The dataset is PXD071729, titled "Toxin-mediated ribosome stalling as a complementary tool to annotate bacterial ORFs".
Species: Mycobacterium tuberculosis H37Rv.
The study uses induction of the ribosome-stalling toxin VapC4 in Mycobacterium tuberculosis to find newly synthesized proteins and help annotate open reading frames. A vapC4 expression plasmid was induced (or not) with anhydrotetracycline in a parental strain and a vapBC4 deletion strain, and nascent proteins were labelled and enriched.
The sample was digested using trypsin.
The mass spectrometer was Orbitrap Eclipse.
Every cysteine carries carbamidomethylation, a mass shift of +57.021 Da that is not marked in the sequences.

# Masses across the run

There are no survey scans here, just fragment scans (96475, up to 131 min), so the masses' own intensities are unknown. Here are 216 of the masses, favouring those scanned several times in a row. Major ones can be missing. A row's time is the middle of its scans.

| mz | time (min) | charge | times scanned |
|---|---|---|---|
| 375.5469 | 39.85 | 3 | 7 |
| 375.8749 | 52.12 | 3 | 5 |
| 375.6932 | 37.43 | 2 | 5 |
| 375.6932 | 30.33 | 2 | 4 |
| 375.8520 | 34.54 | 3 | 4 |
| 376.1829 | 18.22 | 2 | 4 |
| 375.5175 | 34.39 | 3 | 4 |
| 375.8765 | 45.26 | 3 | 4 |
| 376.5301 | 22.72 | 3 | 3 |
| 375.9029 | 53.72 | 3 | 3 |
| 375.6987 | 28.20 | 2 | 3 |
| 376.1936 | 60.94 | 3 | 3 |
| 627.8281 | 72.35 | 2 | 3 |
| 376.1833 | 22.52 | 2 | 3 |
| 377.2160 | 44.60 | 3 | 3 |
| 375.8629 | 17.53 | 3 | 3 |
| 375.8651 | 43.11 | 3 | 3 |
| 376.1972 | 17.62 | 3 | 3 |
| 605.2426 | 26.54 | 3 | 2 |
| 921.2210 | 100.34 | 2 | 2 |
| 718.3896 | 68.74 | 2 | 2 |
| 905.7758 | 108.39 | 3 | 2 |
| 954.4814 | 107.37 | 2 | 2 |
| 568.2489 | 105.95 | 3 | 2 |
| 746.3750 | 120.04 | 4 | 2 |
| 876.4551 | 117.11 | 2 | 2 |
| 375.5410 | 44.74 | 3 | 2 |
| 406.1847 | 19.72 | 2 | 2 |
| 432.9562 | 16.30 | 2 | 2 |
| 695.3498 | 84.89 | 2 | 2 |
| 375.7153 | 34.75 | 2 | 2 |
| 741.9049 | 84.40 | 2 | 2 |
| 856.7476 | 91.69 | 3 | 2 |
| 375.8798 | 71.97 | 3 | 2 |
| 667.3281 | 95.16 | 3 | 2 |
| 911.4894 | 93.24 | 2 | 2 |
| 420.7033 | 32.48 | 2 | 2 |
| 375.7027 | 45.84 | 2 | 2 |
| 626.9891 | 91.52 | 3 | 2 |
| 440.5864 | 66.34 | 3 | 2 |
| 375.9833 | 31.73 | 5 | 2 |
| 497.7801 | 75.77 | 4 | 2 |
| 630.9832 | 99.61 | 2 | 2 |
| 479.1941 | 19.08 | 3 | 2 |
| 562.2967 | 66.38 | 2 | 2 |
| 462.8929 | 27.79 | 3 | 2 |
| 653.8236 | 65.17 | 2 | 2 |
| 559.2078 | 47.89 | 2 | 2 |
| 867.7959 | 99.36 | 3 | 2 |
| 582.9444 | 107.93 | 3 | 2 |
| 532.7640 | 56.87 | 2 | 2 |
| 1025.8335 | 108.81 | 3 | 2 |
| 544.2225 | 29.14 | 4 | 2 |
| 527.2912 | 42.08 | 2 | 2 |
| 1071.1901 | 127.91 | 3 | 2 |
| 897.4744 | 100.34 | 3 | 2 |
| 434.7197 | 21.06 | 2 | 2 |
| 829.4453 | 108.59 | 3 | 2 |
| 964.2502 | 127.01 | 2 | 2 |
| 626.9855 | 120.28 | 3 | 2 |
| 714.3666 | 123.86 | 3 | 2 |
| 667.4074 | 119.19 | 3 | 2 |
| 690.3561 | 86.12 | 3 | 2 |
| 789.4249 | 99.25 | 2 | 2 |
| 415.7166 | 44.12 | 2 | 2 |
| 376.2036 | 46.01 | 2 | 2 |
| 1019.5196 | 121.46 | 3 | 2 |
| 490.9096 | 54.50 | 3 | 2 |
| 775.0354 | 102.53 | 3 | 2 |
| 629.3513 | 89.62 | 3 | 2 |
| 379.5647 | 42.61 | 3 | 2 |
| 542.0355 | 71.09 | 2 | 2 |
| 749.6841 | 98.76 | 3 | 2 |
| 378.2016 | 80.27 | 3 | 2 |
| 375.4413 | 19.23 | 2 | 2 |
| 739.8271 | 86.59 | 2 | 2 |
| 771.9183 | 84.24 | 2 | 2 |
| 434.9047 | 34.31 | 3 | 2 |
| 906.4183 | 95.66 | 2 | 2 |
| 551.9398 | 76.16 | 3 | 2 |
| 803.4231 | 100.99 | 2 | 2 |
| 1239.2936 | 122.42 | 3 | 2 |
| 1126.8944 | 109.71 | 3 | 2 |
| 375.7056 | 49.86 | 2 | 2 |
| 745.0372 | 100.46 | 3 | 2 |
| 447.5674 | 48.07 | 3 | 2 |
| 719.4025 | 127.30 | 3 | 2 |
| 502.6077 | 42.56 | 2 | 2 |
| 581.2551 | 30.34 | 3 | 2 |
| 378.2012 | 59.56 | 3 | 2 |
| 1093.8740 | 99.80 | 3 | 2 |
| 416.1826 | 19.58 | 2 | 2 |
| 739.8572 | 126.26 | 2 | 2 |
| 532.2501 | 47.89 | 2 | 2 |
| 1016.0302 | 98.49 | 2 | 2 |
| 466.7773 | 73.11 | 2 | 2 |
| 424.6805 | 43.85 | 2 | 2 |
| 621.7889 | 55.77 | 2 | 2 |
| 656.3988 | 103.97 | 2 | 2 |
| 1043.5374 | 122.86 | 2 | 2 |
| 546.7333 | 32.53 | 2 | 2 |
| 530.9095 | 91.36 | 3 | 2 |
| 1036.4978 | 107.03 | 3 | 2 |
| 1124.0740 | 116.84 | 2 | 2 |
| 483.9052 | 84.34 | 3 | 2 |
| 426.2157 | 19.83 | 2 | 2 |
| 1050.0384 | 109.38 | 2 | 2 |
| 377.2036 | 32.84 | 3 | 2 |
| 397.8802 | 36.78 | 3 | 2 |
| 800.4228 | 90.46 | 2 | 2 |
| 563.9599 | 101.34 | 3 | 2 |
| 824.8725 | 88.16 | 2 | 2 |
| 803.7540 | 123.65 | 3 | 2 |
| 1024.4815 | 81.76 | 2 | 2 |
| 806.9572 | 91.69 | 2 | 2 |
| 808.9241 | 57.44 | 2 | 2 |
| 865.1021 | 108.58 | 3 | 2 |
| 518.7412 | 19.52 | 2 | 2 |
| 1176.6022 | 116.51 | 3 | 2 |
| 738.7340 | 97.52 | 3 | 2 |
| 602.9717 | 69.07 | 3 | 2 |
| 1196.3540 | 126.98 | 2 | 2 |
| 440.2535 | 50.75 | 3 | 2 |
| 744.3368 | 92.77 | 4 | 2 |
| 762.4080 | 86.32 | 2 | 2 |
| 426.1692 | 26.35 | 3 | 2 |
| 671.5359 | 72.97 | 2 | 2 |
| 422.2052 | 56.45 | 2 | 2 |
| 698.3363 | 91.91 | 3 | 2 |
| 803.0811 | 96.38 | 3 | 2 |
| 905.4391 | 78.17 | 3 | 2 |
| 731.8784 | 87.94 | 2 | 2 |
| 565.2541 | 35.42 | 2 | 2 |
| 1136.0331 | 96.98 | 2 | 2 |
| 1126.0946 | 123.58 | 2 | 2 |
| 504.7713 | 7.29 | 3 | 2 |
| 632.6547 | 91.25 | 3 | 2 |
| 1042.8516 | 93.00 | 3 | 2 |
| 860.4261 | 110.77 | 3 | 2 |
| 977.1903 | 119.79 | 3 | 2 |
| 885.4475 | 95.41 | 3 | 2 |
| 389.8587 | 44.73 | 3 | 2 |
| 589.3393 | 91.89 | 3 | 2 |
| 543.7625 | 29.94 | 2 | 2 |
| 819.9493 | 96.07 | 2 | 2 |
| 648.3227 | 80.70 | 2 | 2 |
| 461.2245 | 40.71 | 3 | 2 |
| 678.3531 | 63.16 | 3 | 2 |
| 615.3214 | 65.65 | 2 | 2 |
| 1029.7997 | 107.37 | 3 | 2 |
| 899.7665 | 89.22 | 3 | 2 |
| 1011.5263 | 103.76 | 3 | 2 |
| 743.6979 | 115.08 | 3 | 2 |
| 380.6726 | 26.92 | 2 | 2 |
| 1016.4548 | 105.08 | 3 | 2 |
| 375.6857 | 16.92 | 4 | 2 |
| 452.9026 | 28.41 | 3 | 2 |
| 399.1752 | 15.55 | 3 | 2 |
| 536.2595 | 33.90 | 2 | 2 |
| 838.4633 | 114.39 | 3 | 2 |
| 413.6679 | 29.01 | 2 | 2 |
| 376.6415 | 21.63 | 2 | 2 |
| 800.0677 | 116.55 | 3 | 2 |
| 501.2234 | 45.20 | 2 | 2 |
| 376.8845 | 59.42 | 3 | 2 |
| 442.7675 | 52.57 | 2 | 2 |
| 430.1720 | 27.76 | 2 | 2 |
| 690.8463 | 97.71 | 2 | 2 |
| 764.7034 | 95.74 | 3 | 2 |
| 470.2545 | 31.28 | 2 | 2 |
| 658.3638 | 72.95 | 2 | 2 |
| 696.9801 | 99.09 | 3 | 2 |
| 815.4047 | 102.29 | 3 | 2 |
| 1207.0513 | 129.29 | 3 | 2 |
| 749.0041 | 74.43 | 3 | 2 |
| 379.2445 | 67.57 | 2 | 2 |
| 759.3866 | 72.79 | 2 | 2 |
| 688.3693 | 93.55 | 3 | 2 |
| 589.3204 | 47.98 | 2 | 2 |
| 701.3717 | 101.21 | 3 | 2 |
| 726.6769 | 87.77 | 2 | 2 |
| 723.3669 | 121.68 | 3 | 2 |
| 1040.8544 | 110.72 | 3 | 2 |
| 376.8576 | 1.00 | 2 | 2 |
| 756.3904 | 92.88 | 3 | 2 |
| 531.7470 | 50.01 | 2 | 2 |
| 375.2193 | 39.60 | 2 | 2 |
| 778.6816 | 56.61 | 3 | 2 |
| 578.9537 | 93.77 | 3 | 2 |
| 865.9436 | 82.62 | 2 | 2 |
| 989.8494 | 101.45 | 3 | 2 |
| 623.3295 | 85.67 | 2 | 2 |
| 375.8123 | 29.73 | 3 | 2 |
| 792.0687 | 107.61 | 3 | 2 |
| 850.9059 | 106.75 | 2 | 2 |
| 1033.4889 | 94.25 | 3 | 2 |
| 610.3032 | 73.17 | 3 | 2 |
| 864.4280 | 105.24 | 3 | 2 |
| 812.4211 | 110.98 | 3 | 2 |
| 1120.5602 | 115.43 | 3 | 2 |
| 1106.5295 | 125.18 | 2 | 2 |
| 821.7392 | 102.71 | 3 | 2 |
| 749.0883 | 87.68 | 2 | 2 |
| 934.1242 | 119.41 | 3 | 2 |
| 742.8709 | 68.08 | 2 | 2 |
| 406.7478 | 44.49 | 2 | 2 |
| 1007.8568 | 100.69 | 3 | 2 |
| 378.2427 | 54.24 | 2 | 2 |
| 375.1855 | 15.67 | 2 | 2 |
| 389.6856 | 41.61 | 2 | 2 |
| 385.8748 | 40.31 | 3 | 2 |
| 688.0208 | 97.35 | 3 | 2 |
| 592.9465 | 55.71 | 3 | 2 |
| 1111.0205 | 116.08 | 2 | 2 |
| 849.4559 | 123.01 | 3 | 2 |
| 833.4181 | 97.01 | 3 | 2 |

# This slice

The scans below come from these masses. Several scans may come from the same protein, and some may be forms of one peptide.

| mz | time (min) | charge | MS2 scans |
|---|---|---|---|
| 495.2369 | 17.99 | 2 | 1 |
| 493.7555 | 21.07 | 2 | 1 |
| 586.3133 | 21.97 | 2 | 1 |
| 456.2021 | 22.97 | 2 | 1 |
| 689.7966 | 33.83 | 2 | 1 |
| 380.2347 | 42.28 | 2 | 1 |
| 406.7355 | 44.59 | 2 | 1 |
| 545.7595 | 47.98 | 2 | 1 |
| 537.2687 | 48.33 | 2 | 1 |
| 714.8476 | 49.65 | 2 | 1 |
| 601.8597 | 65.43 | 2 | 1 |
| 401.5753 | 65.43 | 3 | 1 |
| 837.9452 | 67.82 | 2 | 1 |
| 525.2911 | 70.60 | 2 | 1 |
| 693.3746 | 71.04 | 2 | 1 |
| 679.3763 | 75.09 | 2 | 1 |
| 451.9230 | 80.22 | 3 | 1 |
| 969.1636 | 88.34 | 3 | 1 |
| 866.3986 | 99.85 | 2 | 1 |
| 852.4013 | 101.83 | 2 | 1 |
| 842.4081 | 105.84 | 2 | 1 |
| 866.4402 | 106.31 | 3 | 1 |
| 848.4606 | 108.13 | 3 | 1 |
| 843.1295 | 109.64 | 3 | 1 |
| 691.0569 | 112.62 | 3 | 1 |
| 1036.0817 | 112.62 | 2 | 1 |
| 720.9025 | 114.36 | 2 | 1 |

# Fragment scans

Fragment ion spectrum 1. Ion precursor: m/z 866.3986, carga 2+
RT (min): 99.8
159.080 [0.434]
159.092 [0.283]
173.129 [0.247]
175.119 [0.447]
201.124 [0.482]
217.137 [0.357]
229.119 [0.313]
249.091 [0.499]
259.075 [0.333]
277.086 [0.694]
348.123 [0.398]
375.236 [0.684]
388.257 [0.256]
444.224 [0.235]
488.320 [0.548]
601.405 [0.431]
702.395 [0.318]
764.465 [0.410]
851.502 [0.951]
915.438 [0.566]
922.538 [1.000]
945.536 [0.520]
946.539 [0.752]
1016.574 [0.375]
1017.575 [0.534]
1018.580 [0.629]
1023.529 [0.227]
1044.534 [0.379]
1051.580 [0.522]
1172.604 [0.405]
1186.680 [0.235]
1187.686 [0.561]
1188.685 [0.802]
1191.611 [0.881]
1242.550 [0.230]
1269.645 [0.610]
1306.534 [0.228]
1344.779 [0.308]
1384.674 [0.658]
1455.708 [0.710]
Peaks accounted for: y1 +R at 175.119; y3 +SL at 375.236; y4 +L at 488.320; y5 +L at 601.405; y6 +Y at 764.465; y7 +S at 851.502; y8 +A at 922.538; y9 +E at 1051.580; y10 +W(diox) at 1269.645; y11 +D at 1384.674; y12 +A at 1455.708; b2 +M(ox)E at 277.086; b3 +A at 348.123; b2-H2O at 259.075; a2 at 249.091; int LS-CO at 173.129; int LS at 201.124; W immonium at 159.092
Peptide call: M(ox)EADW(diox)EASYLLSLR
Probability: 90%
Runners-up: -
Source protein: Probable acyl-CoA dehydrogenase FadE23 (fadE23, P95186)

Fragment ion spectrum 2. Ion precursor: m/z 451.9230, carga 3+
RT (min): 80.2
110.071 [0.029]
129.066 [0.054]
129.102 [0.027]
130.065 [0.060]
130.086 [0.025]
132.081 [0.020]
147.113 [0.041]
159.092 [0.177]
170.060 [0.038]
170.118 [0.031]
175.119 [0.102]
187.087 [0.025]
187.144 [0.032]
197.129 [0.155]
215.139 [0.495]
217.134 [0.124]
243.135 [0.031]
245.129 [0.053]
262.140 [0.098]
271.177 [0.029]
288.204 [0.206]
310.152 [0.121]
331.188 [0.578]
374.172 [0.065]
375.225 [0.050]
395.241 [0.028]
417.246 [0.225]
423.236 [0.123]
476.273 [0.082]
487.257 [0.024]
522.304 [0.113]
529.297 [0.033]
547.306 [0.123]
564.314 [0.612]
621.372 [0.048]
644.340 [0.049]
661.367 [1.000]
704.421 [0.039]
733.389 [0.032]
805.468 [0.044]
Peaks accounted for: y1 +K at 147.113; y2 +D at 262.140; y3 +L at 375.225; y4 +T at 476.273; y5 +A at 547.306; y6 +W at 733.389; b3 +ATH at 310.152; b4 +I at 423.236; b5 +V at 522.304; b6 +V at 621.372; y1-H2O at 129.102; y1-NH3 at 130.086; y5-H2O at 529.297; a4 at 395.241; H immonium at 110.071; W immonium at 159.092
Peptide call: ATHIVVWATLDK
Probability: 99%
Runners-up: -
Source protein: Probable acyl-CoA dehydrogenase FadE23 (fadE23, P95186)
Probable co-eluting peptide: EIPFELR/2 at m/z 452.25, with y1 at 175.119; b2 at 243.135; y2 at 288.204; y3 at 417.246; b4 at 487.257; y4 at 564.314; y5 at 661.367

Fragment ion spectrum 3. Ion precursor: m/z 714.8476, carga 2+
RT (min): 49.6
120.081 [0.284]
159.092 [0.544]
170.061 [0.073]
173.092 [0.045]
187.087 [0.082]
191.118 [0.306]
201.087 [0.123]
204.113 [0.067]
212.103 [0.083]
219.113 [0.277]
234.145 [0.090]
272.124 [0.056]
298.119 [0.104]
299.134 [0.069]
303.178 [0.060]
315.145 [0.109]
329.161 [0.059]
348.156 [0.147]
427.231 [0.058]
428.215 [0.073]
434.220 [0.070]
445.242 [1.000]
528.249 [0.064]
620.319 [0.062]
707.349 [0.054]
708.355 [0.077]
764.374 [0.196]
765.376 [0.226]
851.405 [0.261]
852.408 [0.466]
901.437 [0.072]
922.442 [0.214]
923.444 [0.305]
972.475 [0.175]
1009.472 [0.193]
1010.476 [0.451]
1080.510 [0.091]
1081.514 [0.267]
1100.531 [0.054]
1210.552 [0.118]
Peaks accounted for: y2 +SK at 234.145; y4 +PN at 445.242; y8 at 901.437; y9 +A at 972.475; y10 +Q at 1100.531; b3 +AAW at 329.161; b10 at 1081.514; y4-H2O at 427.231; y4-NH3 at 428.215; int PNS at 299.134; W immonium at 159.092
Peptide call: AAWQADNNIPNSK
Probability: 99%
Runners-up: -
Source protein: Probable acyl-CoA dehydrogenase FadE23 (fadE23, P95186)
Probable co-eluting peptide: FAEASASGSSVMAGR/2 at m/z 714.33, with b2 at 219.113; y3 at 303.178; b3 at 348.156; y4 at 434.220; y6 at 620.319; y7 at 707.349; y8 at 764.374; y9 at 851.405; y10 at 922.442; y11 at 1009.472; y12 at 1080.510

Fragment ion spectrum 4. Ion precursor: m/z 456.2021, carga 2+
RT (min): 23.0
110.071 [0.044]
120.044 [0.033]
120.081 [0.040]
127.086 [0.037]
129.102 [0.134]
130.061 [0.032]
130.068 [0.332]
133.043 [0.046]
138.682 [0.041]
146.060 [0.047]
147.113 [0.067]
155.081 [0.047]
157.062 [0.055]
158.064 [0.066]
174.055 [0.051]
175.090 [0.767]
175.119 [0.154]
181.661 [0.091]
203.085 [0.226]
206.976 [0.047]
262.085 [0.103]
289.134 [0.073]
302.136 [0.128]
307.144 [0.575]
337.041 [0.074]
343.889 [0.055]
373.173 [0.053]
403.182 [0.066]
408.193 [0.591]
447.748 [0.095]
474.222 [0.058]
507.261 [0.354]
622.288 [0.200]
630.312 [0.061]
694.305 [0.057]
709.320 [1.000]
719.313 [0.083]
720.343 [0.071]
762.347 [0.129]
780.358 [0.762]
Peaks accounted for: y1 +K at 147.113; y2 +C at 307.144; y3 +T at 408.193; y4 +V at 507.261; y5 +D at 622.288; y6 +S at 709.320; y7 +A at 780.358; b2 +MA at 203.085; y1-H2O at 129.102; y2-H2O at 289.134; y7-H2O at 762.347; a2 at 175.090; int TC at 262.085; int SDV at 302.136; int ASDV at 373.173; int SDVT at 403.182; C(cam) immonium at 133.043
Peptide call: MASDVTCK
Probability: 99%
Runners-up: -
Source protein: Probable acyl-CoA dehydrogenase FadE23 (fadE23, P95186)

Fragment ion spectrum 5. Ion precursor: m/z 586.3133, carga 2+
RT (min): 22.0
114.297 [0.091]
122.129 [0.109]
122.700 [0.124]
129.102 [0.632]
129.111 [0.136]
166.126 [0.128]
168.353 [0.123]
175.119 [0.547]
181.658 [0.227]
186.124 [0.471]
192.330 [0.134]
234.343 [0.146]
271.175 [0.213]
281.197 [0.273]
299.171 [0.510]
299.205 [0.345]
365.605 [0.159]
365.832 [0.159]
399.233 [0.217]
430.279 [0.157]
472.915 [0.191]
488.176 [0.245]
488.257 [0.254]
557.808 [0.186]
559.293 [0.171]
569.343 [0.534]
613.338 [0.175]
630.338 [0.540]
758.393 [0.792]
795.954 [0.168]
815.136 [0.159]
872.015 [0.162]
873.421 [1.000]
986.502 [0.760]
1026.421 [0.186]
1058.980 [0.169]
Peaks accounted for: y1 +R at 175.119; y4 +GQQ at 488.257; y5 +A at 559.293; y6 +A at 630.338; y8 +GA at 758.393; y9 +D at 873.421; y10 +L at 986.502; y11++ +K at 557.808; b2 +GK at 186.124; b3 +L at 299.205; b7 at 613.338; b3-H2O at 281.197
Peptide call: GKLDGAAAGQQR
Probability: 99%
Runners-up: -
Source protein: Conserved protein (Rv2548A, I6XEK2)

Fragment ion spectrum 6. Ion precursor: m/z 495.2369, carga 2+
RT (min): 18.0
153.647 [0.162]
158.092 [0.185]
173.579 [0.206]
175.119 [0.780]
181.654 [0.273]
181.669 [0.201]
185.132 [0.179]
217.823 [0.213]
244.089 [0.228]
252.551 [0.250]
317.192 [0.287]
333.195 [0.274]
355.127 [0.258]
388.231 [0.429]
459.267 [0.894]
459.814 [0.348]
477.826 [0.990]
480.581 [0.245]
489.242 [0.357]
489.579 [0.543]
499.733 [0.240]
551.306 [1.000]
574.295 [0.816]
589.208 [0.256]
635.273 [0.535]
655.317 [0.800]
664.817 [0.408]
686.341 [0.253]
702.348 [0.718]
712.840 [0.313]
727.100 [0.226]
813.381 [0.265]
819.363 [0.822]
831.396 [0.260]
Peaks accounted for: y1 +R at 175.119; y3 +AA at 317.192; y4 +A at 388.231; y5 +A at 459.267; y6 +D at 574.295; y7 +Q at 702.348; y8 +E at 831.396; y1-NH3 at 158.092; y8-H2O at 813.381
Peptide call: ASEQDAAAAR
Probability: 99%
Runners-up: -
Source protein: Conserved protein (Rv2548A, I6XEK2)

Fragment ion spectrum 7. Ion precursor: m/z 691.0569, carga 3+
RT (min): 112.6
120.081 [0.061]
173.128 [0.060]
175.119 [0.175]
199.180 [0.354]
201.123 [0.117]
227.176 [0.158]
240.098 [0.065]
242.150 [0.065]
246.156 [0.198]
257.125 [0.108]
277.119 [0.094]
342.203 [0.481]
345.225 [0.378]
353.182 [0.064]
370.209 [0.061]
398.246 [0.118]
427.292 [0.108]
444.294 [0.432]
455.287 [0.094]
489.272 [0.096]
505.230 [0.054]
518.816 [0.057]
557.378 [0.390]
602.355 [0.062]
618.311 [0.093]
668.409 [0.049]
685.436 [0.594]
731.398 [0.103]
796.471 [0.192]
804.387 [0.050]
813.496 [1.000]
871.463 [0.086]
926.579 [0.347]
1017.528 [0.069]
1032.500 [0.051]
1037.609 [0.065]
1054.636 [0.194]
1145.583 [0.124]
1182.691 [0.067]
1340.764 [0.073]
Peaks accounted for: y1 +R at 175.119; y2 +A at 246.156; y3 +V at 345.225; y4 +V at 444.294; y5 +L at 557.378; y6 +Q at 685.436; y7 +Q at 813.496; y8 +I at 926.579; y9 +Q at 1054.636; y10 +Q at 1182.691; y12 +GT at 1340.764; b2 +IL at 227.176; b3 +D at 342.203; b4 +I at 455.287; b5 +F at 602.355; b6 +E at 731.398; b9 +GTQ at 1017.528; b10 +Q at 1145.583; y6-NH3 at 668.409; y7-NH3 at 796.471; y9-NH3 at 1037.609; b8-H2O at 871.463; a2 at 199.180; a4 at 427.292; int QI at 242.150; int QQ at 257.125; int FE at 277.119; int QQI at 370.209; int LDIF at 489.272; int DIFE at 505.230; F immonium at 120.081
Peptide call: ILDIFEGTQQIQQLVVAR
Probability: 99%
Runners-up: -
Source protein: Probable acyl-CoA dehydrogenase FadE23 (fadE23, P95186)

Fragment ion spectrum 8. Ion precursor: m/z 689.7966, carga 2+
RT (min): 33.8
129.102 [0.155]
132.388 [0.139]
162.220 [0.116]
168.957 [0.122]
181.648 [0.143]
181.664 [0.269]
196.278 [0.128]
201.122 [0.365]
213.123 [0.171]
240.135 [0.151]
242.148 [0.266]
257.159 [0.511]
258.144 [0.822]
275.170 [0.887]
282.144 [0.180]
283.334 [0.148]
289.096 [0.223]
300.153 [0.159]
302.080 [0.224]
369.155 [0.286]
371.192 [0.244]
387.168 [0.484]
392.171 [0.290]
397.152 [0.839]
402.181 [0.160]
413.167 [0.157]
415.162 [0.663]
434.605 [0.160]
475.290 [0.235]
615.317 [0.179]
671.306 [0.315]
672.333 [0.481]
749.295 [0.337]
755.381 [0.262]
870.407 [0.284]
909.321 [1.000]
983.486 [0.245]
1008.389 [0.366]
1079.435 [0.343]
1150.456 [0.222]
Peaks accounted for: y3 +CGR at 392.171; y8 at 749.295; y9 +C at 909.321; y10 +V at 1008.389; y11 +A at 1079.435; y12 +A at 1150.456; b3 +EVA at 300.153; b4 +A at 371.192; b3-H2O at 282.144; a2 at 201.122; int VAA at 242.148; int CGA at 289.096; int AAVC at 402.181
Peptide call: EVAAVCGAGGDCGR
Probability: 90%
Runners-up: -
Source protein: Bacterioferritin-associated ferredoxin (CAB90_02086, A0A0U0QJ28)

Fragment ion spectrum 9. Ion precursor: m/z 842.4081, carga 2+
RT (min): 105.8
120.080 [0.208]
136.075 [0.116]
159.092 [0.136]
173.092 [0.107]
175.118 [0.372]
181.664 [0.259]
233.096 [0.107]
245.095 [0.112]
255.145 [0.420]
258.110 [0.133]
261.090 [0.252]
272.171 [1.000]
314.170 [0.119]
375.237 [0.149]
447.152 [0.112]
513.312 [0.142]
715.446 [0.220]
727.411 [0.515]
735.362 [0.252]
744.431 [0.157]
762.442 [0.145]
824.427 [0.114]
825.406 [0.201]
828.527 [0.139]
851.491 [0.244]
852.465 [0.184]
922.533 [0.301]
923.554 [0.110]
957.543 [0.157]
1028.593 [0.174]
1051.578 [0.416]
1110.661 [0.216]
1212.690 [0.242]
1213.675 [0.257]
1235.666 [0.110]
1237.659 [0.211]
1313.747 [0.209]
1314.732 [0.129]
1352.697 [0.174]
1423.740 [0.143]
Compared with scan 1, the neutral mass is about 47.98 Da lighter. Recurring here: scan 1's y1, y3, y7, y8 and y9.
Peaks accounted for: y1 +R at 175.118; y3 +SL at 375.237; y7 at 851.491; y8 +A at 922.533; y9 +E at 1051.578; y10 +W at 1237.659; y11 +D at 1352.697; y12 +A at 1423.740; b2 +ME at 261.090; b4 +AD at 447.152; a2 at 233.096; Y immonium at 136.075; W immonium at 159.092
Peptide call: MEADWEASYLLSLR
Probability: 99%
Runners-up: -
Source protein: Probable acyl-CoA dehydrogenase FadE23 (fadE23, P95186)

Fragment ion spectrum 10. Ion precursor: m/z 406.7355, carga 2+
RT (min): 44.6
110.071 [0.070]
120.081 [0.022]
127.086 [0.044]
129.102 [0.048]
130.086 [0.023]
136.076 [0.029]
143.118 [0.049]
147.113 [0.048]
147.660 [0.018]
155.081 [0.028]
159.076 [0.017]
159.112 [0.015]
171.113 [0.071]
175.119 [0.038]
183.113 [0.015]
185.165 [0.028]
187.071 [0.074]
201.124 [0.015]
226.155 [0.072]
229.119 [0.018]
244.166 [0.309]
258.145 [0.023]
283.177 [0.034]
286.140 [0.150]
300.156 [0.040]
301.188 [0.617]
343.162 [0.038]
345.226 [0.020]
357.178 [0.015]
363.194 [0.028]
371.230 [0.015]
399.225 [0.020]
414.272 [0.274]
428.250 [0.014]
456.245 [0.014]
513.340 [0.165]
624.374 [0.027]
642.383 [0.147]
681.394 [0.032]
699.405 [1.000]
Peaks accounted for: y1 +R at 175.119; y3 +GL at 345.226; y6 +PLS at 642.383; y7 +G at 699.405; y6-H2O at 624.374; y7-H2O at 681.394; int LSG at 258.145; int LSGL at 371.230
Peptide call: (ac)-AGPLSGLR
Probability: 90%
Runners-up: -
Source protein: Alpha-methylacyl-CoA racemase (mcr, O06543)
Probable co-eluting peptide: IGEVIGPK/2 at m/z 406.75, with y1 at 147.113; b2 at 171.113; y2 at 244.166; b3 at 300.156; y3 at 301.188; b4 at 399.225; y4 at 414.272; y5 at 513.340

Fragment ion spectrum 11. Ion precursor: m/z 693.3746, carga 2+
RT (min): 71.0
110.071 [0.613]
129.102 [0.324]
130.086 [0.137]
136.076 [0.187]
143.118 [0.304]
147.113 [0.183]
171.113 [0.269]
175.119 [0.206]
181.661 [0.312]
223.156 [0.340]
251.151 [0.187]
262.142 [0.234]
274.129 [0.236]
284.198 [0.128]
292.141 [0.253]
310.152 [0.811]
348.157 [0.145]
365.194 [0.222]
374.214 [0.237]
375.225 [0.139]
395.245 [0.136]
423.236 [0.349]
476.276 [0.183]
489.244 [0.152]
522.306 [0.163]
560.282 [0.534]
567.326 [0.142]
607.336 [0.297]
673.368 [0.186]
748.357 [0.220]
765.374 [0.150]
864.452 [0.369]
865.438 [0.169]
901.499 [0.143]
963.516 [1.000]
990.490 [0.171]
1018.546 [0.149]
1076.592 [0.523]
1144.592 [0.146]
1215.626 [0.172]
Relative to scan 2, this peptide measures about 31.99 Da heavier. The peaks in common include scan 2's b3, b4, b5, y1, y2, y3 and y4. Shifted by that mass: scan 2's y6 to 765.374.
Peaks accounted for: y1 +K at 147.113; y2 +D at 262.142; y3 +L at 375.225; y4 +T at 476.276; y6 +W(diox)A at 765.374; y7 +V at 864.452; y8 +V at 963.516; y9 +I at 1076.592; y10++ +H at 607.336; b3 +ATH at 310.152; b4 +I at 423.236; b5 +V at 522.306; y1-H2O at 129.102; y1-NH3 at 130.086; y6-NH3 at 748.357; b3-H2O at 292.141; a4 at 395.245; int HI-CO at 223.156; int HI at 251.151; H immonium at 110.071
Peptide call: ATHIVVW(diox)ATLDK
Probability: 85%
Runners-up: other 15%
Source protein: Probable acyl-CoA dehydrogenase FadE23 (fadE23, P95186)

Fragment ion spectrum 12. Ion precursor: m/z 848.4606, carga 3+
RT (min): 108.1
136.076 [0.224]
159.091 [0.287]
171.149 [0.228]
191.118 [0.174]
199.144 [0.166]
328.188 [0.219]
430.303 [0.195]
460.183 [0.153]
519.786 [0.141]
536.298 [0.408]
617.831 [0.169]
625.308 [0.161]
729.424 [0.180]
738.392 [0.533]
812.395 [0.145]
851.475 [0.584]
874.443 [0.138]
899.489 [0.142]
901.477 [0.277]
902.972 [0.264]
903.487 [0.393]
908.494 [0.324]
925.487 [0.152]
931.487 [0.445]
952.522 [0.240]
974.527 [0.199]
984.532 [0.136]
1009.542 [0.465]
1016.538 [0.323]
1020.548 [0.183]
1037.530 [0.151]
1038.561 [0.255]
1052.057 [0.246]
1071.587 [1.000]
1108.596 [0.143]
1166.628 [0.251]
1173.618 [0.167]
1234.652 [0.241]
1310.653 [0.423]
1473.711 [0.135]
Peaks accounted for: y7 at 729.424; y9 +GD at 901.477; y18++ at 902.972; y19++ +G at 931.487; y21++ +GI at 1016.538; y22++ +A at 1052.057; y23++ +L at 1108.596; b2 +VV at 199.144; b3 +E at 328.188; y19-CH4SO++ at 899.489; a2 at 171.149
Peptide call: VVELAGIGPGPHAAM(ox)ILGDLGADVVR
Probability: 90%
Runners-up: -
Source protein: Alpha-methylacyl-CoA racemase (mcr, O06543)
Probable co-eluting peptide: RPQDGAIITGWDYPACEAIGLLK/3 at m/z 848.77, with y4 at 430.303; b6 at 625.308; b7 at 738.392; b8 at 851.475; b9 at 952.522; b10 at 1009.542; y10 at 1071.587; y11 at 1234.652; b12 at 1310.653; b13 at 1473.711

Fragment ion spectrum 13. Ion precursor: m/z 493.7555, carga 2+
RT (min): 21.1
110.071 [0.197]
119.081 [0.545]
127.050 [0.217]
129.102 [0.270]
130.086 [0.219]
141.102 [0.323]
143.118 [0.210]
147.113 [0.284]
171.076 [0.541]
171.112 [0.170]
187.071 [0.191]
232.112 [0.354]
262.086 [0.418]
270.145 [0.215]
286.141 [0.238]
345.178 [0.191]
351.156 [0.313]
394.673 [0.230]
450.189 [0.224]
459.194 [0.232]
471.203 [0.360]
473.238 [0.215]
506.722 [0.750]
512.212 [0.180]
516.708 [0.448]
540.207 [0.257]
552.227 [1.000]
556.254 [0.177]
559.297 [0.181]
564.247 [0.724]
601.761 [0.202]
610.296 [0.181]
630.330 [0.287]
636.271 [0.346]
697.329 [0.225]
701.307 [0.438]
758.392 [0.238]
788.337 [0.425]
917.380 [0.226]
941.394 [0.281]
Against scan 5, the neutral mass is about 185.12 Da lighter. Shared peaks include that scan's y5, y6 and y8.
Peaks accounted for: y5 at 559.297; y6 +A at 630.330; y8 +GA at 758.392; b3 +LDG at 286.141
Peptide call: LDGAAAGQQR
Probability: 90%
Runners-up: -
Source protein: Conserved protein (Rv2548A, I6XEK2)

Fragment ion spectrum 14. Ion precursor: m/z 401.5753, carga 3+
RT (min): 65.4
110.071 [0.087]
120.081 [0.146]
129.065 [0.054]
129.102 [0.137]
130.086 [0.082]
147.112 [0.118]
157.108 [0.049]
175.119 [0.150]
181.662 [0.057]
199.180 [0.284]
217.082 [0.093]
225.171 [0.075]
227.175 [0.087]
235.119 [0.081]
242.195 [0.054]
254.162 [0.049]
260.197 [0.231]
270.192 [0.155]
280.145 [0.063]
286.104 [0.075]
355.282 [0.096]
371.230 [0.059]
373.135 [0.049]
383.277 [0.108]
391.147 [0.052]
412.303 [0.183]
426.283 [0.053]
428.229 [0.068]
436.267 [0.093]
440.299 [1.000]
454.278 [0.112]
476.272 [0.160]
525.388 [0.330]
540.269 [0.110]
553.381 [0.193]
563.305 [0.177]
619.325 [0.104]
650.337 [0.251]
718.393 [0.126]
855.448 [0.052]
Peaks accounted for: y1 +K at 147.112; y2 +L at 260.197; y4 +SE at 476.272; y5 +S at 563.305; y6 +S at 650.337; b2 +RL at 270.192; b3 +L at 383.277; b4 +G at 440.299; b5 +L at 553.381; y1-H2O at 129.102; y1-NH3 at 130.086; y3-H2O at 371.230; a2 at 242.195; a3 at 355.282; a4 at 412.303; a5 at 525.388; int LL-CO at 199.180; int SE at 217.082; int LL at 227.175; int SSSE at 391.147
Peptide call: RLLGLSSSELK
Probability: 99%
Runners-up: -
Source protein: Probable acyl-CoA dehydrogenase FadE23 (fadE23, P95186)

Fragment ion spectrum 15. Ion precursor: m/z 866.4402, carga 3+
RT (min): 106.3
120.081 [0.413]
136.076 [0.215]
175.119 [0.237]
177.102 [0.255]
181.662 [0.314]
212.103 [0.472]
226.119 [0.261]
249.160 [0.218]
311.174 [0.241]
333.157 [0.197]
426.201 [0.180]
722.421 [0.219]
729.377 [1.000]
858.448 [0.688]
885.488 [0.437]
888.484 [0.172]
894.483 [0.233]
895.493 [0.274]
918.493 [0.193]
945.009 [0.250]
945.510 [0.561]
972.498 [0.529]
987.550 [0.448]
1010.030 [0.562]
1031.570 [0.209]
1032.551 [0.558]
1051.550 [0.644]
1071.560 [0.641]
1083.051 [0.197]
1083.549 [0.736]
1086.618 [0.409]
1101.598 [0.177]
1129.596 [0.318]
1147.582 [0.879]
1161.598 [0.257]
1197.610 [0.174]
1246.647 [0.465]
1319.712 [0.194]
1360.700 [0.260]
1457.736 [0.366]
Peaks accounted for: y1 +R at 175.119; y17++ at 894.483; y18++ +T at 945.009; y20++ +M(ox)E at 1083.051; b4 at 333.157; y17-H2O++ at 885.488; a2 at 177.102; F immonium at 120.081; y18++ M+1 at 945.510; y20++ M+1 at 1083.549
Peptide call: GFAGVM(ox)ETFDNTRPIVAAMAVGIGR isolated at M+1
Probability: 60%
Runners-up: other 40%
Source protein: Probable acyl-CoA dehydrogenase FadE23 (fadE23, P95186), if the peptide is right

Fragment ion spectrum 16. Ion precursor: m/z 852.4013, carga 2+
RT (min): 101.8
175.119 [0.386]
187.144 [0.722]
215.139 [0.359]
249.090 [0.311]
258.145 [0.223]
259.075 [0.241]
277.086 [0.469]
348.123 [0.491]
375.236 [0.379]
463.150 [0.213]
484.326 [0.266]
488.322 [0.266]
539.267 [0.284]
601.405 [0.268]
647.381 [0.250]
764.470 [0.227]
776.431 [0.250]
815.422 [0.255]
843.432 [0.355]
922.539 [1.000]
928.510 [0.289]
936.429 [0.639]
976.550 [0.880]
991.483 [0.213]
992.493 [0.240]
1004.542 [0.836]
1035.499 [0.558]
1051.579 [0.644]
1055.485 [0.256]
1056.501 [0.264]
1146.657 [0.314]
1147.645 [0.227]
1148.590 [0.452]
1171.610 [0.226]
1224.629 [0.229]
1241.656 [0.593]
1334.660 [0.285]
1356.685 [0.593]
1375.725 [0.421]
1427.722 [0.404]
Against scan 9, this peptide measures about 19.99 Da heavier. The peaks in common include scan 9's y1, y3, y8 and y9.
Peaks accounted for: y1 +R at 175.119; y3 +SL at 375.236; y4 +L at 488.322; y5 +L at 601.405; y6 +Y at 764.470; y8 +AS at 922.539; y9 +E at 1051.579; y10 +W(kyn) at 1241.656; y11 +D at 1356.685; y12 +A at 1427.722; b2 +M(ox)E at 277.086; b3 +A at 348.123; b4 +D at 463.150; y10-NH3 at 1224.629; b2-H2O at 259.075; a2 at 249.090
Peptide call: M(ox)EADW(kyn)EASYLLSLR
Probability: 90%
Runners-up: -
Source protein: Probable acyl-CoA dehydrogenase FadE23 (fadE23, P95186)

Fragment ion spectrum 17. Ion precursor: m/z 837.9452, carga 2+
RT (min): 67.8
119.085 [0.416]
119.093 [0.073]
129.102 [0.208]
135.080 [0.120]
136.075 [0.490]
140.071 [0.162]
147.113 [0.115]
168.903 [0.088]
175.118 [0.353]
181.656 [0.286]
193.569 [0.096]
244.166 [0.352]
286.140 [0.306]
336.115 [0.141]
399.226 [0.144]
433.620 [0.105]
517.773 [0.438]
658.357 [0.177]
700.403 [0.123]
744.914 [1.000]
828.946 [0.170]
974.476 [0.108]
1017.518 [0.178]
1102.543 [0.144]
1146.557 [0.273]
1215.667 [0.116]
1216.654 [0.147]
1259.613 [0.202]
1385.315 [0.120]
Peaks accounted for: y1 +R at 175.118; y6 at 658.357; y9++ +GYR at 517.773; y13++ at 744.914; b3 +ADV at 286.140; b4 +L at 399.226; b9 at 1017.518; y10-NH3 at 1146.557; y11-NH3 at 1259.613; precursor-H2O++ at 828.946; Y immonium at 136.075
Peptide call: ADVLIEGYRPGVTER
Probability: 90%
Runners-up: -
Source protein: Alpha-methylacyl-CoA racemase (mcr, O06543)

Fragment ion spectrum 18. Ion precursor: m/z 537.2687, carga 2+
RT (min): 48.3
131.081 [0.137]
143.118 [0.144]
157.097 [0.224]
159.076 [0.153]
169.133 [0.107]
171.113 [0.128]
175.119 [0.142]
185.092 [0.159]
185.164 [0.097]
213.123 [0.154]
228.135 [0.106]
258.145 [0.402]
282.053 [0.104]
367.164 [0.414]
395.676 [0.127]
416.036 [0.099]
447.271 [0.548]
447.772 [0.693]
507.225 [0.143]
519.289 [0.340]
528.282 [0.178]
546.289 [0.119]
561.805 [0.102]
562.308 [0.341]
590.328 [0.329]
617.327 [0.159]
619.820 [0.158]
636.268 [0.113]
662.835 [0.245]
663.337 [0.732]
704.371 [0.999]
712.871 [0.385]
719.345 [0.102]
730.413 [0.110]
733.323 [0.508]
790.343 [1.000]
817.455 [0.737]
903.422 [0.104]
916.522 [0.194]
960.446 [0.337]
Peaks accounted for: y4 at 507.225; y5 +E at 636.268; y6 +P at 733.323; y6++ at 367.164; y7 +G at 790.343; y7++ at 395.676; y8 +L at 903.422; y9 +G at 960.446; b2 +LG at 171.113; a2 at 143.118; int GLG at 228.135
Peptide call: LGLGPEECAK
Probability: 99%
Runners-up: -
Source protein: Alpha-methylacyl-CoA racemase (mcr, O06543)
Probable co-eluting peptide: SAVLNASSVAR/2 at m/z 537.80, with b2 at 159.076; y1 at 175.119; b3 at 258.145; y5 at 519.289; y6 at 590.328; y7 at 704.371; y8 at 817.455; y9 at 916.522

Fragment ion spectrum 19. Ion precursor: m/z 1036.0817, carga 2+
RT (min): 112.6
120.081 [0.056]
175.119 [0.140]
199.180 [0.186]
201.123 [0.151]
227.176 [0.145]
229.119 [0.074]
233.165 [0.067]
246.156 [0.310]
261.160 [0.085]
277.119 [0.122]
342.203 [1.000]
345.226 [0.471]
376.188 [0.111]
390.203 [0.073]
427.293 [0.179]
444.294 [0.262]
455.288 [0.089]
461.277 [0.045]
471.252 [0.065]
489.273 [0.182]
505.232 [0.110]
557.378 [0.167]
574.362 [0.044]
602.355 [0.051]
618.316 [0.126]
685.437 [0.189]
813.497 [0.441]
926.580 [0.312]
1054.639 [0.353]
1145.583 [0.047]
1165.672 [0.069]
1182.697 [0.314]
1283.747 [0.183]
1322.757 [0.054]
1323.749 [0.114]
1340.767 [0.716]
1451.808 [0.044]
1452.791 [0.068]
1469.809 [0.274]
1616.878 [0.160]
The same neutral mass as scan 7, in a different charge state and at about the same time. The peaks in common include scan 7's y4, y5, y6, y7, y8, y9, y10 and y12.
Peaks accounted for: y1 +R at 175.119; y2 +A at 246.156; y3 +V at 345.226; y4 +V at 444.294; y5 +L at 557.378; y6 +Q at 685.437; y7 +Q at 813.497; y8 +I at 926.580; y9 +Q at 1054.639; y10 +Q at 1182.697; y11 +T at 1283.747; y12 +G at 1340.767; y13 +E at 1469.809; y14 +F at 1616.878; b2 +IL at 227.176; b3 +D at 342.203; b4 +I at 455.288; b5 +F at 602.355; b10 at 1145.583; y10-NH3 at 1165.672; y12-H2O at 1322.757; y12-NH3 at 1323.749; y13-H2O at 1451.808; y13-NH3 at 1452.791; a2 at 199.180; a4 at 427.293; a5 at 574.362; int LD-CO at 201.123; int LD at 229.119; int IF-CO at 233.165; int IF at 261.160; int FE at 277.119; int DIF at 376.188; int IFE at 390.203; int LDIF at 489.273; int DIFE at 505.232; F immonium at 120.081
Peptide call: ILDIFEGTQQIQQLVVAR
Probability: 99%
Runners-up: -
Source protein: Probable acyl-CoA dehydrogenase FadE23 (fadE23, P95186)

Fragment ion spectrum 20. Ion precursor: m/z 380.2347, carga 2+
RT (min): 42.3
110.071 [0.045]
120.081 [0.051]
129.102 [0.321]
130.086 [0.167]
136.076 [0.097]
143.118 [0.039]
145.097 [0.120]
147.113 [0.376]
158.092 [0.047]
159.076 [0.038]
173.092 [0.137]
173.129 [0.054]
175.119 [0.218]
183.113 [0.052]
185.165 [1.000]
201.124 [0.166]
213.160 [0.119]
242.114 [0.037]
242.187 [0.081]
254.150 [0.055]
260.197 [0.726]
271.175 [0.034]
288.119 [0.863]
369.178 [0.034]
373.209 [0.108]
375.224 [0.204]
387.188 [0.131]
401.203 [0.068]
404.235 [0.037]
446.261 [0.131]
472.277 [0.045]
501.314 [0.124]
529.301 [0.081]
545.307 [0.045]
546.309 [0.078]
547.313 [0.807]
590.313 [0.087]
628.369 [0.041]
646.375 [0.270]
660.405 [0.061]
Peaks accounted for: y1 +K at 147.113; y2 +L at 260.197; y3 +D at 375.224; y4 +A at 446.261; y5 +T at 547.313; y6 +V at 646.375; b2 +IV at 213.160; y1-H2O at 129.102; y1-NH3 at 130.086; y2-H2O at 242.187; y5-H2O at 529.301; y6-H2O at 628.369; a2 at 185.165; int TA-CO at 145.097; int TA at 173.092; int VT-CO at 173.129; int VT-H2O at 183.113; int VT at 201.124; int TAD at 288.119; int VTAD at 387.188; int TADL at 401.203
Peptide call: IVTADLK
Probability: 99%
Runners-up: -
Source protein: Alpha-methylacyl-CoA racemase (mcr, O06543)

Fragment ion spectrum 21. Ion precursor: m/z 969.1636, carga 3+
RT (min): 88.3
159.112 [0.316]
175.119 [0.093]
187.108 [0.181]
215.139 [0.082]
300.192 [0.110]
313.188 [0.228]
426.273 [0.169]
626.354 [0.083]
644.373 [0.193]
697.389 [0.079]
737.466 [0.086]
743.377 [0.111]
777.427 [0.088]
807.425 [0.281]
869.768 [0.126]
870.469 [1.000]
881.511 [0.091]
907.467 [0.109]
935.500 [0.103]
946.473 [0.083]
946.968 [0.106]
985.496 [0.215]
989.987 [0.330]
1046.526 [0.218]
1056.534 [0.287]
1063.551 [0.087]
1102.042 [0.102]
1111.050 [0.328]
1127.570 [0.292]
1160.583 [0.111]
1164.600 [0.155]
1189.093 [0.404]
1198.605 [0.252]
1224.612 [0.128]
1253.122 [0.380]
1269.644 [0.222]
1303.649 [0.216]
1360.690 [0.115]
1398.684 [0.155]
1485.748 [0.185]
Peaks accounted for: y1 +R at 175.119; y7 at 777.427; y9 +SA at 935.500; y10 +Q at 1063.551; y11 +T at 1164.600; y14 +PSH at 1485.748; y14++ at 743.377; y15++ +K at 807.425; y17++ +YD at 946.473; y18++ +S at 989.987; y19++ +I at 1046.526; y20++ +E at 1111.050; y21++ +V at 1160.583; y22++ +G at 1189.093; y23++ +A at 1224.612; y24++ +G at 1253.122; y25++ +T at 1303.649; b2 +SV at 187.108; b3 +L at 300.192; y20-H2O++ at 1102.042; a2 at 159.112; int LT at 215.139; int KPS at 313.188; y17++ M+1 at 946.968
Peptide call: SVLTGAGVEISYDKPSHTQSAAAAEFLR
Probability: 99%
Runners-up: -
Source protein: Probable acyl-CoA dehydrogenase FadE23 (fadE23, P95186)

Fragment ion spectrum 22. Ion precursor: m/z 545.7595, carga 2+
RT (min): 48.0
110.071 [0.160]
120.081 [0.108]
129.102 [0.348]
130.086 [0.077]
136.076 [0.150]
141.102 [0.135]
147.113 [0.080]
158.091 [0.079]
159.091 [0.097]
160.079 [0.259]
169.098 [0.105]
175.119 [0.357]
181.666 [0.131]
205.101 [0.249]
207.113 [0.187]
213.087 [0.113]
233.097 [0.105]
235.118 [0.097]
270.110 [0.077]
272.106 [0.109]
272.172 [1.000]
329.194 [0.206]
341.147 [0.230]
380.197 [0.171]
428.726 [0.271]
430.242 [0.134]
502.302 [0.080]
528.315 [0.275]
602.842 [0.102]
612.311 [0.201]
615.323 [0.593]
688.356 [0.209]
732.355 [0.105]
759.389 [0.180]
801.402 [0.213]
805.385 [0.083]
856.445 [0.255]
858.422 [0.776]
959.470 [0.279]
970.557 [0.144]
Peaks accounted for: y1 +R at 175.119; y2 +P at 272.172; y3 +G at 329.194; y4 +T at 430.242; y6 +GQ at 615.323; y7 +W at 801.402; y8 +G at 858.422; y9 +T at 959.470; b2 +MT at 233.097; y1-NH3 at 158.091; b3-H2O at 272.106; a2 at 205.101; W immonium at 159.091
Peptide call: MTGWGQTGPR
Probability: 99%
Runners-up: -
Source protein: Alpha-methylacyl-CoA racemase (mcr, O06543)

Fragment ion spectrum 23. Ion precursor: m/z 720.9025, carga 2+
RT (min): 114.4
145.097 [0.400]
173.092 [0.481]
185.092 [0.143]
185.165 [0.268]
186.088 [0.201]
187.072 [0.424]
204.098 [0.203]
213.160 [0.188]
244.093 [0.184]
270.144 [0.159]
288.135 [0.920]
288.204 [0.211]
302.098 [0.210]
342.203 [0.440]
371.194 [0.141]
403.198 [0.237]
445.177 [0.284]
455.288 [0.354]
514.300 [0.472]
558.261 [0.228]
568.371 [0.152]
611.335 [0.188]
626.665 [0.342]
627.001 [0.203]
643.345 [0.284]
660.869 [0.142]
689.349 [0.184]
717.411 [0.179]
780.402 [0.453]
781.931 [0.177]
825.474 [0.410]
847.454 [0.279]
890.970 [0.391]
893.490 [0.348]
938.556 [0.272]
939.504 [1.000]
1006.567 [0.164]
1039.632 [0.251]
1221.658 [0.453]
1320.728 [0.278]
Peaks accounted for: y2 +QG at 204.098; b2 +IV at 213.160; b3 +E at 342.203; b4 +L at 455.288; b5 +I at 568.371; b7 +EQ at 825.474; b8 +L at 938.556; y2-H2O at 186.088; y2-NH3 at 187.072; y3-NH3 at 302.098; a2 at 185.165; int IEQ at 371.194
Peptide call: IVELIEQLIADQG
Probability: 99%
Runners-up: -
Source protein: Conserved protein (Rv2548A, I6XEK2)
Probable co-eluting peptide: TALPSMEIVSQLLHEPELR/3 at m/z 721.72, with b2 at 173.092; y2 at 288.204; y4 at 514.300; y5 at 643.345; y6 at 780.402; y7 at 893.490; y8 at 1006.567; y10 at 1221.658; y11 at 1320.728

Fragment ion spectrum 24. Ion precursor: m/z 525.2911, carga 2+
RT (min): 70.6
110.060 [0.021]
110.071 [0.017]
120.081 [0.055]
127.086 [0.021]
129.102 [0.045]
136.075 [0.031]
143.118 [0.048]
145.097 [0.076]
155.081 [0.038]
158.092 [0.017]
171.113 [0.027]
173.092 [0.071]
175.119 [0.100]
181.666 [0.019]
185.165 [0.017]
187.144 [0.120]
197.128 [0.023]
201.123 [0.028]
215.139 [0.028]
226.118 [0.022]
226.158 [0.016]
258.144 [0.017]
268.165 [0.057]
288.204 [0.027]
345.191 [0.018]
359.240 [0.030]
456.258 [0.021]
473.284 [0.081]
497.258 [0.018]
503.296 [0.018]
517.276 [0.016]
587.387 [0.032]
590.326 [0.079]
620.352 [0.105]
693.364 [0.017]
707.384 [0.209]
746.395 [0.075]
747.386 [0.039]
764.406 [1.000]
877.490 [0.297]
Peaks accounted for: y1 +R at 175.119; y2 +L at 288.204; y3 +A at 359.240; y4 +N at 473.284; y5 +F at 620.352; y6 +S at 707.384; y7 +G at 764.406; y8 +I at 877.490; b2 +AT at 173.092; y1-NH3 at 158.092; y4-NH3 at 456.258; y6-H2O++ at 345.191; y7-H2O at 746.395; y7-NH3 at 747.386; b2-H2O at 155.081; b3-H2O at 268.165; a2 at 145.097; int IG-CO at 143.118; int IG at 171.113; int TI-CO at 187.144; int TI-H2O at 197.128; int TI at 215.139; int IGS at 258.144; F immonium at 120.081
Peptide call: ATIGSFNALR
Probability: 99%
Runners-up: -
Source protein: Conserved protein (Rv2548A, I6XEK2)

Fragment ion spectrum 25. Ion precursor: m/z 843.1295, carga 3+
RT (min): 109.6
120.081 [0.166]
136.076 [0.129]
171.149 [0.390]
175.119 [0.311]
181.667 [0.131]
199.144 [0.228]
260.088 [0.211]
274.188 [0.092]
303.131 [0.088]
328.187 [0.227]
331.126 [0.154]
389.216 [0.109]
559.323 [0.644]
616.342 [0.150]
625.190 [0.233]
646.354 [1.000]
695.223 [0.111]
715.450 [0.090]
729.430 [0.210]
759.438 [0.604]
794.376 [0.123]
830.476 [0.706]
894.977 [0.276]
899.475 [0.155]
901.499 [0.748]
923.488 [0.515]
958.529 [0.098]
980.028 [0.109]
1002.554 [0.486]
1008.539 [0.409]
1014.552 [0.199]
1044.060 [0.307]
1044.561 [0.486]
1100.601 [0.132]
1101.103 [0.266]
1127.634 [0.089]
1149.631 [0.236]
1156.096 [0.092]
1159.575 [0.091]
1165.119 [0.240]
Relative to scan 12, the neutral mass is about 15.99 Da lighter. Shared peaks include scan 12's b2, b3 and y7. Moved by the same mass, divided by the ion's charge: that scan's y18++ to 894.977, y19++ to 923.488, y21++ to 1008.539, y22++ to 1044.060, y23++ to 1100.601.
Peaks accounted for: y1 +R at 175.119; y2 +V at 274.188; y5 +ADV at 559.323; y6 +G at 616.342; y7 +L at 729.430; y10 +LGD at 1014.552; y18++ at 894.977; y19++ +G at 923.488; y20++ +I at 980.028; y21++ +G at 1008.539; y22++ +A at 1044.060; y23++ +L at 1100.601; y24++ +E at 1165.119; b2 +VV at 199.144; b3 +E at 328.187; a2 at 171.149; y22++ M+1 at 1044.561; y23++ M+1 at 1101.103
Peptide call: VVELAGIGPGPHAAMILGDLGADVVR
Probability: 99%
Runners-up: -
Source protein: Alpha-methylacyl-CoA racemase (mcr, O06543)

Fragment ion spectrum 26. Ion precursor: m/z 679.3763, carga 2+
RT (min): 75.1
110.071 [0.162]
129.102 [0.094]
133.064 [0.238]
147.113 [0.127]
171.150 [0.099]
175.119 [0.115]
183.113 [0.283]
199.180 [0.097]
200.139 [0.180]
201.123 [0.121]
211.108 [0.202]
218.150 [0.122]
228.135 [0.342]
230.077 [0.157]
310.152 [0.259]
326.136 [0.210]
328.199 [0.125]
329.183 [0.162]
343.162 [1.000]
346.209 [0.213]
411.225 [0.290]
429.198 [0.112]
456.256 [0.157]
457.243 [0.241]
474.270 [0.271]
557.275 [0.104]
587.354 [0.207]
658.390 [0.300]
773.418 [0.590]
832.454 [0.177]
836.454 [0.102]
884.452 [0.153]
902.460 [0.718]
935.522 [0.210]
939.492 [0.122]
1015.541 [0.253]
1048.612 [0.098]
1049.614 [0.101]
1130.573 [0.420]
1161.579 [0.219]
Peaks accounted for: y1 +K at 147.113; y7 at 836.454; y8 +V at 935.522; y9 +I at 1048.612; b3 +ATH at 310.152; y1-H2O at 129.102; H immonium at 110.071; y9 M+1 at 1049.614
Peptide call: ATHIVVW(kyn)ATLDK
Probability: 35%
Runners-up: NLDLDSIIAEVR 20%; other 45%
Different peptides fit this precursor.
Source protein: Probable acyl-CoA dehydrogenase FadE23 (fadE23, P95186), if the peptide is right

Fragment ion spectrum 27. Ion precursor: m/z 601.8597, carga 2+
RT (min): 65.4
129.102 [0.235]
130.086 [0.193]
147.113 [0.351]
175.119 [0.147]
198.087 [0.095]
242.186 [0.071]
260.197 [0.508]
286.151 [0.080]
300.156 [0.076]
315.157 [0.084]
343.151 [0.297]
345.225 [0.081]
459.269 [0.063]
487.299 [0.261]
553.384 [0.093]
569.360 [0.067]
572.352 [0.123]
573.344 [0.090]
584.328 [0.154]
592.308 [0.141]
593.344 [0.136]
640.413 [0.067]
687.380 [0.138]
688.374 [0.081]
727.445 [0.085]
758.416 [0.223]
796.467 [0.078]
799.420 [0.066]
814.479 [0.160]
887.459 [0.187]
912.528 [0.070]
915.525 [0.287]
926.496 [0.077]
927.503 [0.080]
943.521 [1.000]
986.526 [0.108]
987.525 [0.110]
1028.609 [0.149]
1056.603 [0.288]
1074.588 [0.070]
Same neutral mass as scan 14, at another charge and at about the same time. Shared peaks include that scan's b5, y1 and y2.
Peaks accounted for: y1 +K at 147.113; y2 +L at 260.197; b5 at 553.384; b6 +S at 640.413; b7 +S at 727.445; b8 +S at 814.479; b9 +E at 943.521; b10 +L at 1056.603; y1-H2O at 129.102; y1-NH3 at 130.086; y2-H2O at 242.186; b8-H2O at 796.467; b9-NH3 at 926.496; a9 at 915.525; a10 at 1028.609; precursor-NH3++ at 593.344; b9-NH3 M+1 at 927.503
Peptide call: RLLGLSSSELK
Probability: 99%
Runners-up: -
Source protein: Probable acyl-CoA dehydrogenase FadE23 (fadE23, P95186)

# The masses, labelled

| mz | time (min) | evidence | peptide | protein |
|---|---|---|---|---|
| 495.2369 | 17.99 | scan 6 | ASEQDAAAAR | Conserved protein (I6XEK2) |
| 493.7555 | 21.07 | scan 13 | LDGAAAGQQR | Conserved protein (I6XEK2) |
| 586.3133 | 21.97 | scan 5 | GKLDGAAAGQQR | Conserved protein (I6XEK2) |
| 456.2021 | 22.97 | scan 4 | MASDVTCK | fadE23 |
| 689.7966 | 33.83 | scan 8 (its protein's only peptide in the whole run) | EVAAVCGAGGDCGR | Bacterioferritin-associated ferredoxin (A0A0U0QJ28) (rests on one peptide) |
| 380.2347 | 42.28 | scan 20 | IVTADLK | mcr |
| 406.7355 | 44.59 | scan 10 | (ac)-AGPLSGLR | mcr |
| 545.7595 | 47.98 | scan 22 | MTGWGQTGPR | mcr |
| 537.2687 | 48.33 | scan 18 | LGLGPEECAK | mcr |
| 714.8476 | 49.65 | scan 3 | AAWQADNNIPNSK | fadE23 |
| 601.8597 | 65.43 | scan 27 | RLLGLSSSELK | fadE23 |
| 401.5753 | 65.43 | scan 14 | RLLGLSSSELK | fadE23 |
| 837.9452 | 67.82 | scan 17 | ADVLIEGYRPGVTER | mcr |
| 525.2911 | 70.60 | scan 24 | ATIGSFNALR | Conserved protein (I6XEK2) |
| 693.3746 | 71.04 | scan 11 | ATHIVVW(diox)ATLDK | fadE23 |
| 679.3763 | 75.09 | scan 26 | ATHIVVW(kyn)ATLDK (only a guess) | fadE23, if the peptide is right |
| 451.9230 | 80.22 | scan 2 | ATHIVVWATLDK | fadE23 |
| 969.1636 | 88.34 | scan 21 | SVLTGAGVEISYDKPSHTQSAAAAEFLR | fadE23 |
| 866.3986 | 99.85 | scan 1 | M(ox)EADW(diox)EASYLLSLR | fadE23 |
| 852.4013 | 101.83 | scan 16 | M(ox)EADW(kyn)EASYLLSLR | fadE23 |
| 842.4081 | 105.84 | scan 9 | MEADWEASYLLSLR | fadE23 |
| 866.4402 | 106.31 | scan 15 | GFAGVM(ox)ETFDNTRPIVAAMAVGIGR isolated at M+1 (uncertain) | fadE23, if the peptide is right |
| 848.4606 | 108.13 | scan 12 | VVELAGIGPGPHAAM(ox)ILGDLGADVVR | mcr |
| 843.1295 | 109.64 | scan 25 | VVELAGIGPGPHAAMILGDLGADVVR | mcr |
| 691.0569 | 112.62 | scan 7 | ILDIFEGTQQIQQLVVAR | fadE23 |
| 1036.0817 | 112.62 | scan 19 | ILDIFEGTQQIQQLVVAR | fadE23 |
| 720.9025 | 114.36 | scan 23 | IVELIEQLIADQG | Conserved protein (I6XEK2) |

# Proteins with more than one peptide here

- Scans 1, 2, 3, 4, 7, 9, 11, 14, 16, 19, 21 and 27: 7 peptides of Probable acyl-CoA dehydrogenase FadE23 (fadE23, P95186). These scans cover residues 171-182, 275-329, 341-348 and 373-401 of its 401 residues. Scans 15 and 26 may belong here too.
- Scans 5, 6, 13, 23 and 24: 5 peptides of Conserved protein (Rv2548A, I6XEK2). These scans cover residues 26-35, 58-67 and 100-124 of its 124 residues.
- Scans 10, 12, 17, 18, 20, 22 and 25: 6 peptides of Alpha-methylacyl-CoA racemase (mcr, O06543). These scans cover residues 2-35, 56-62, 77-101 and 111-120 of its 360 residues.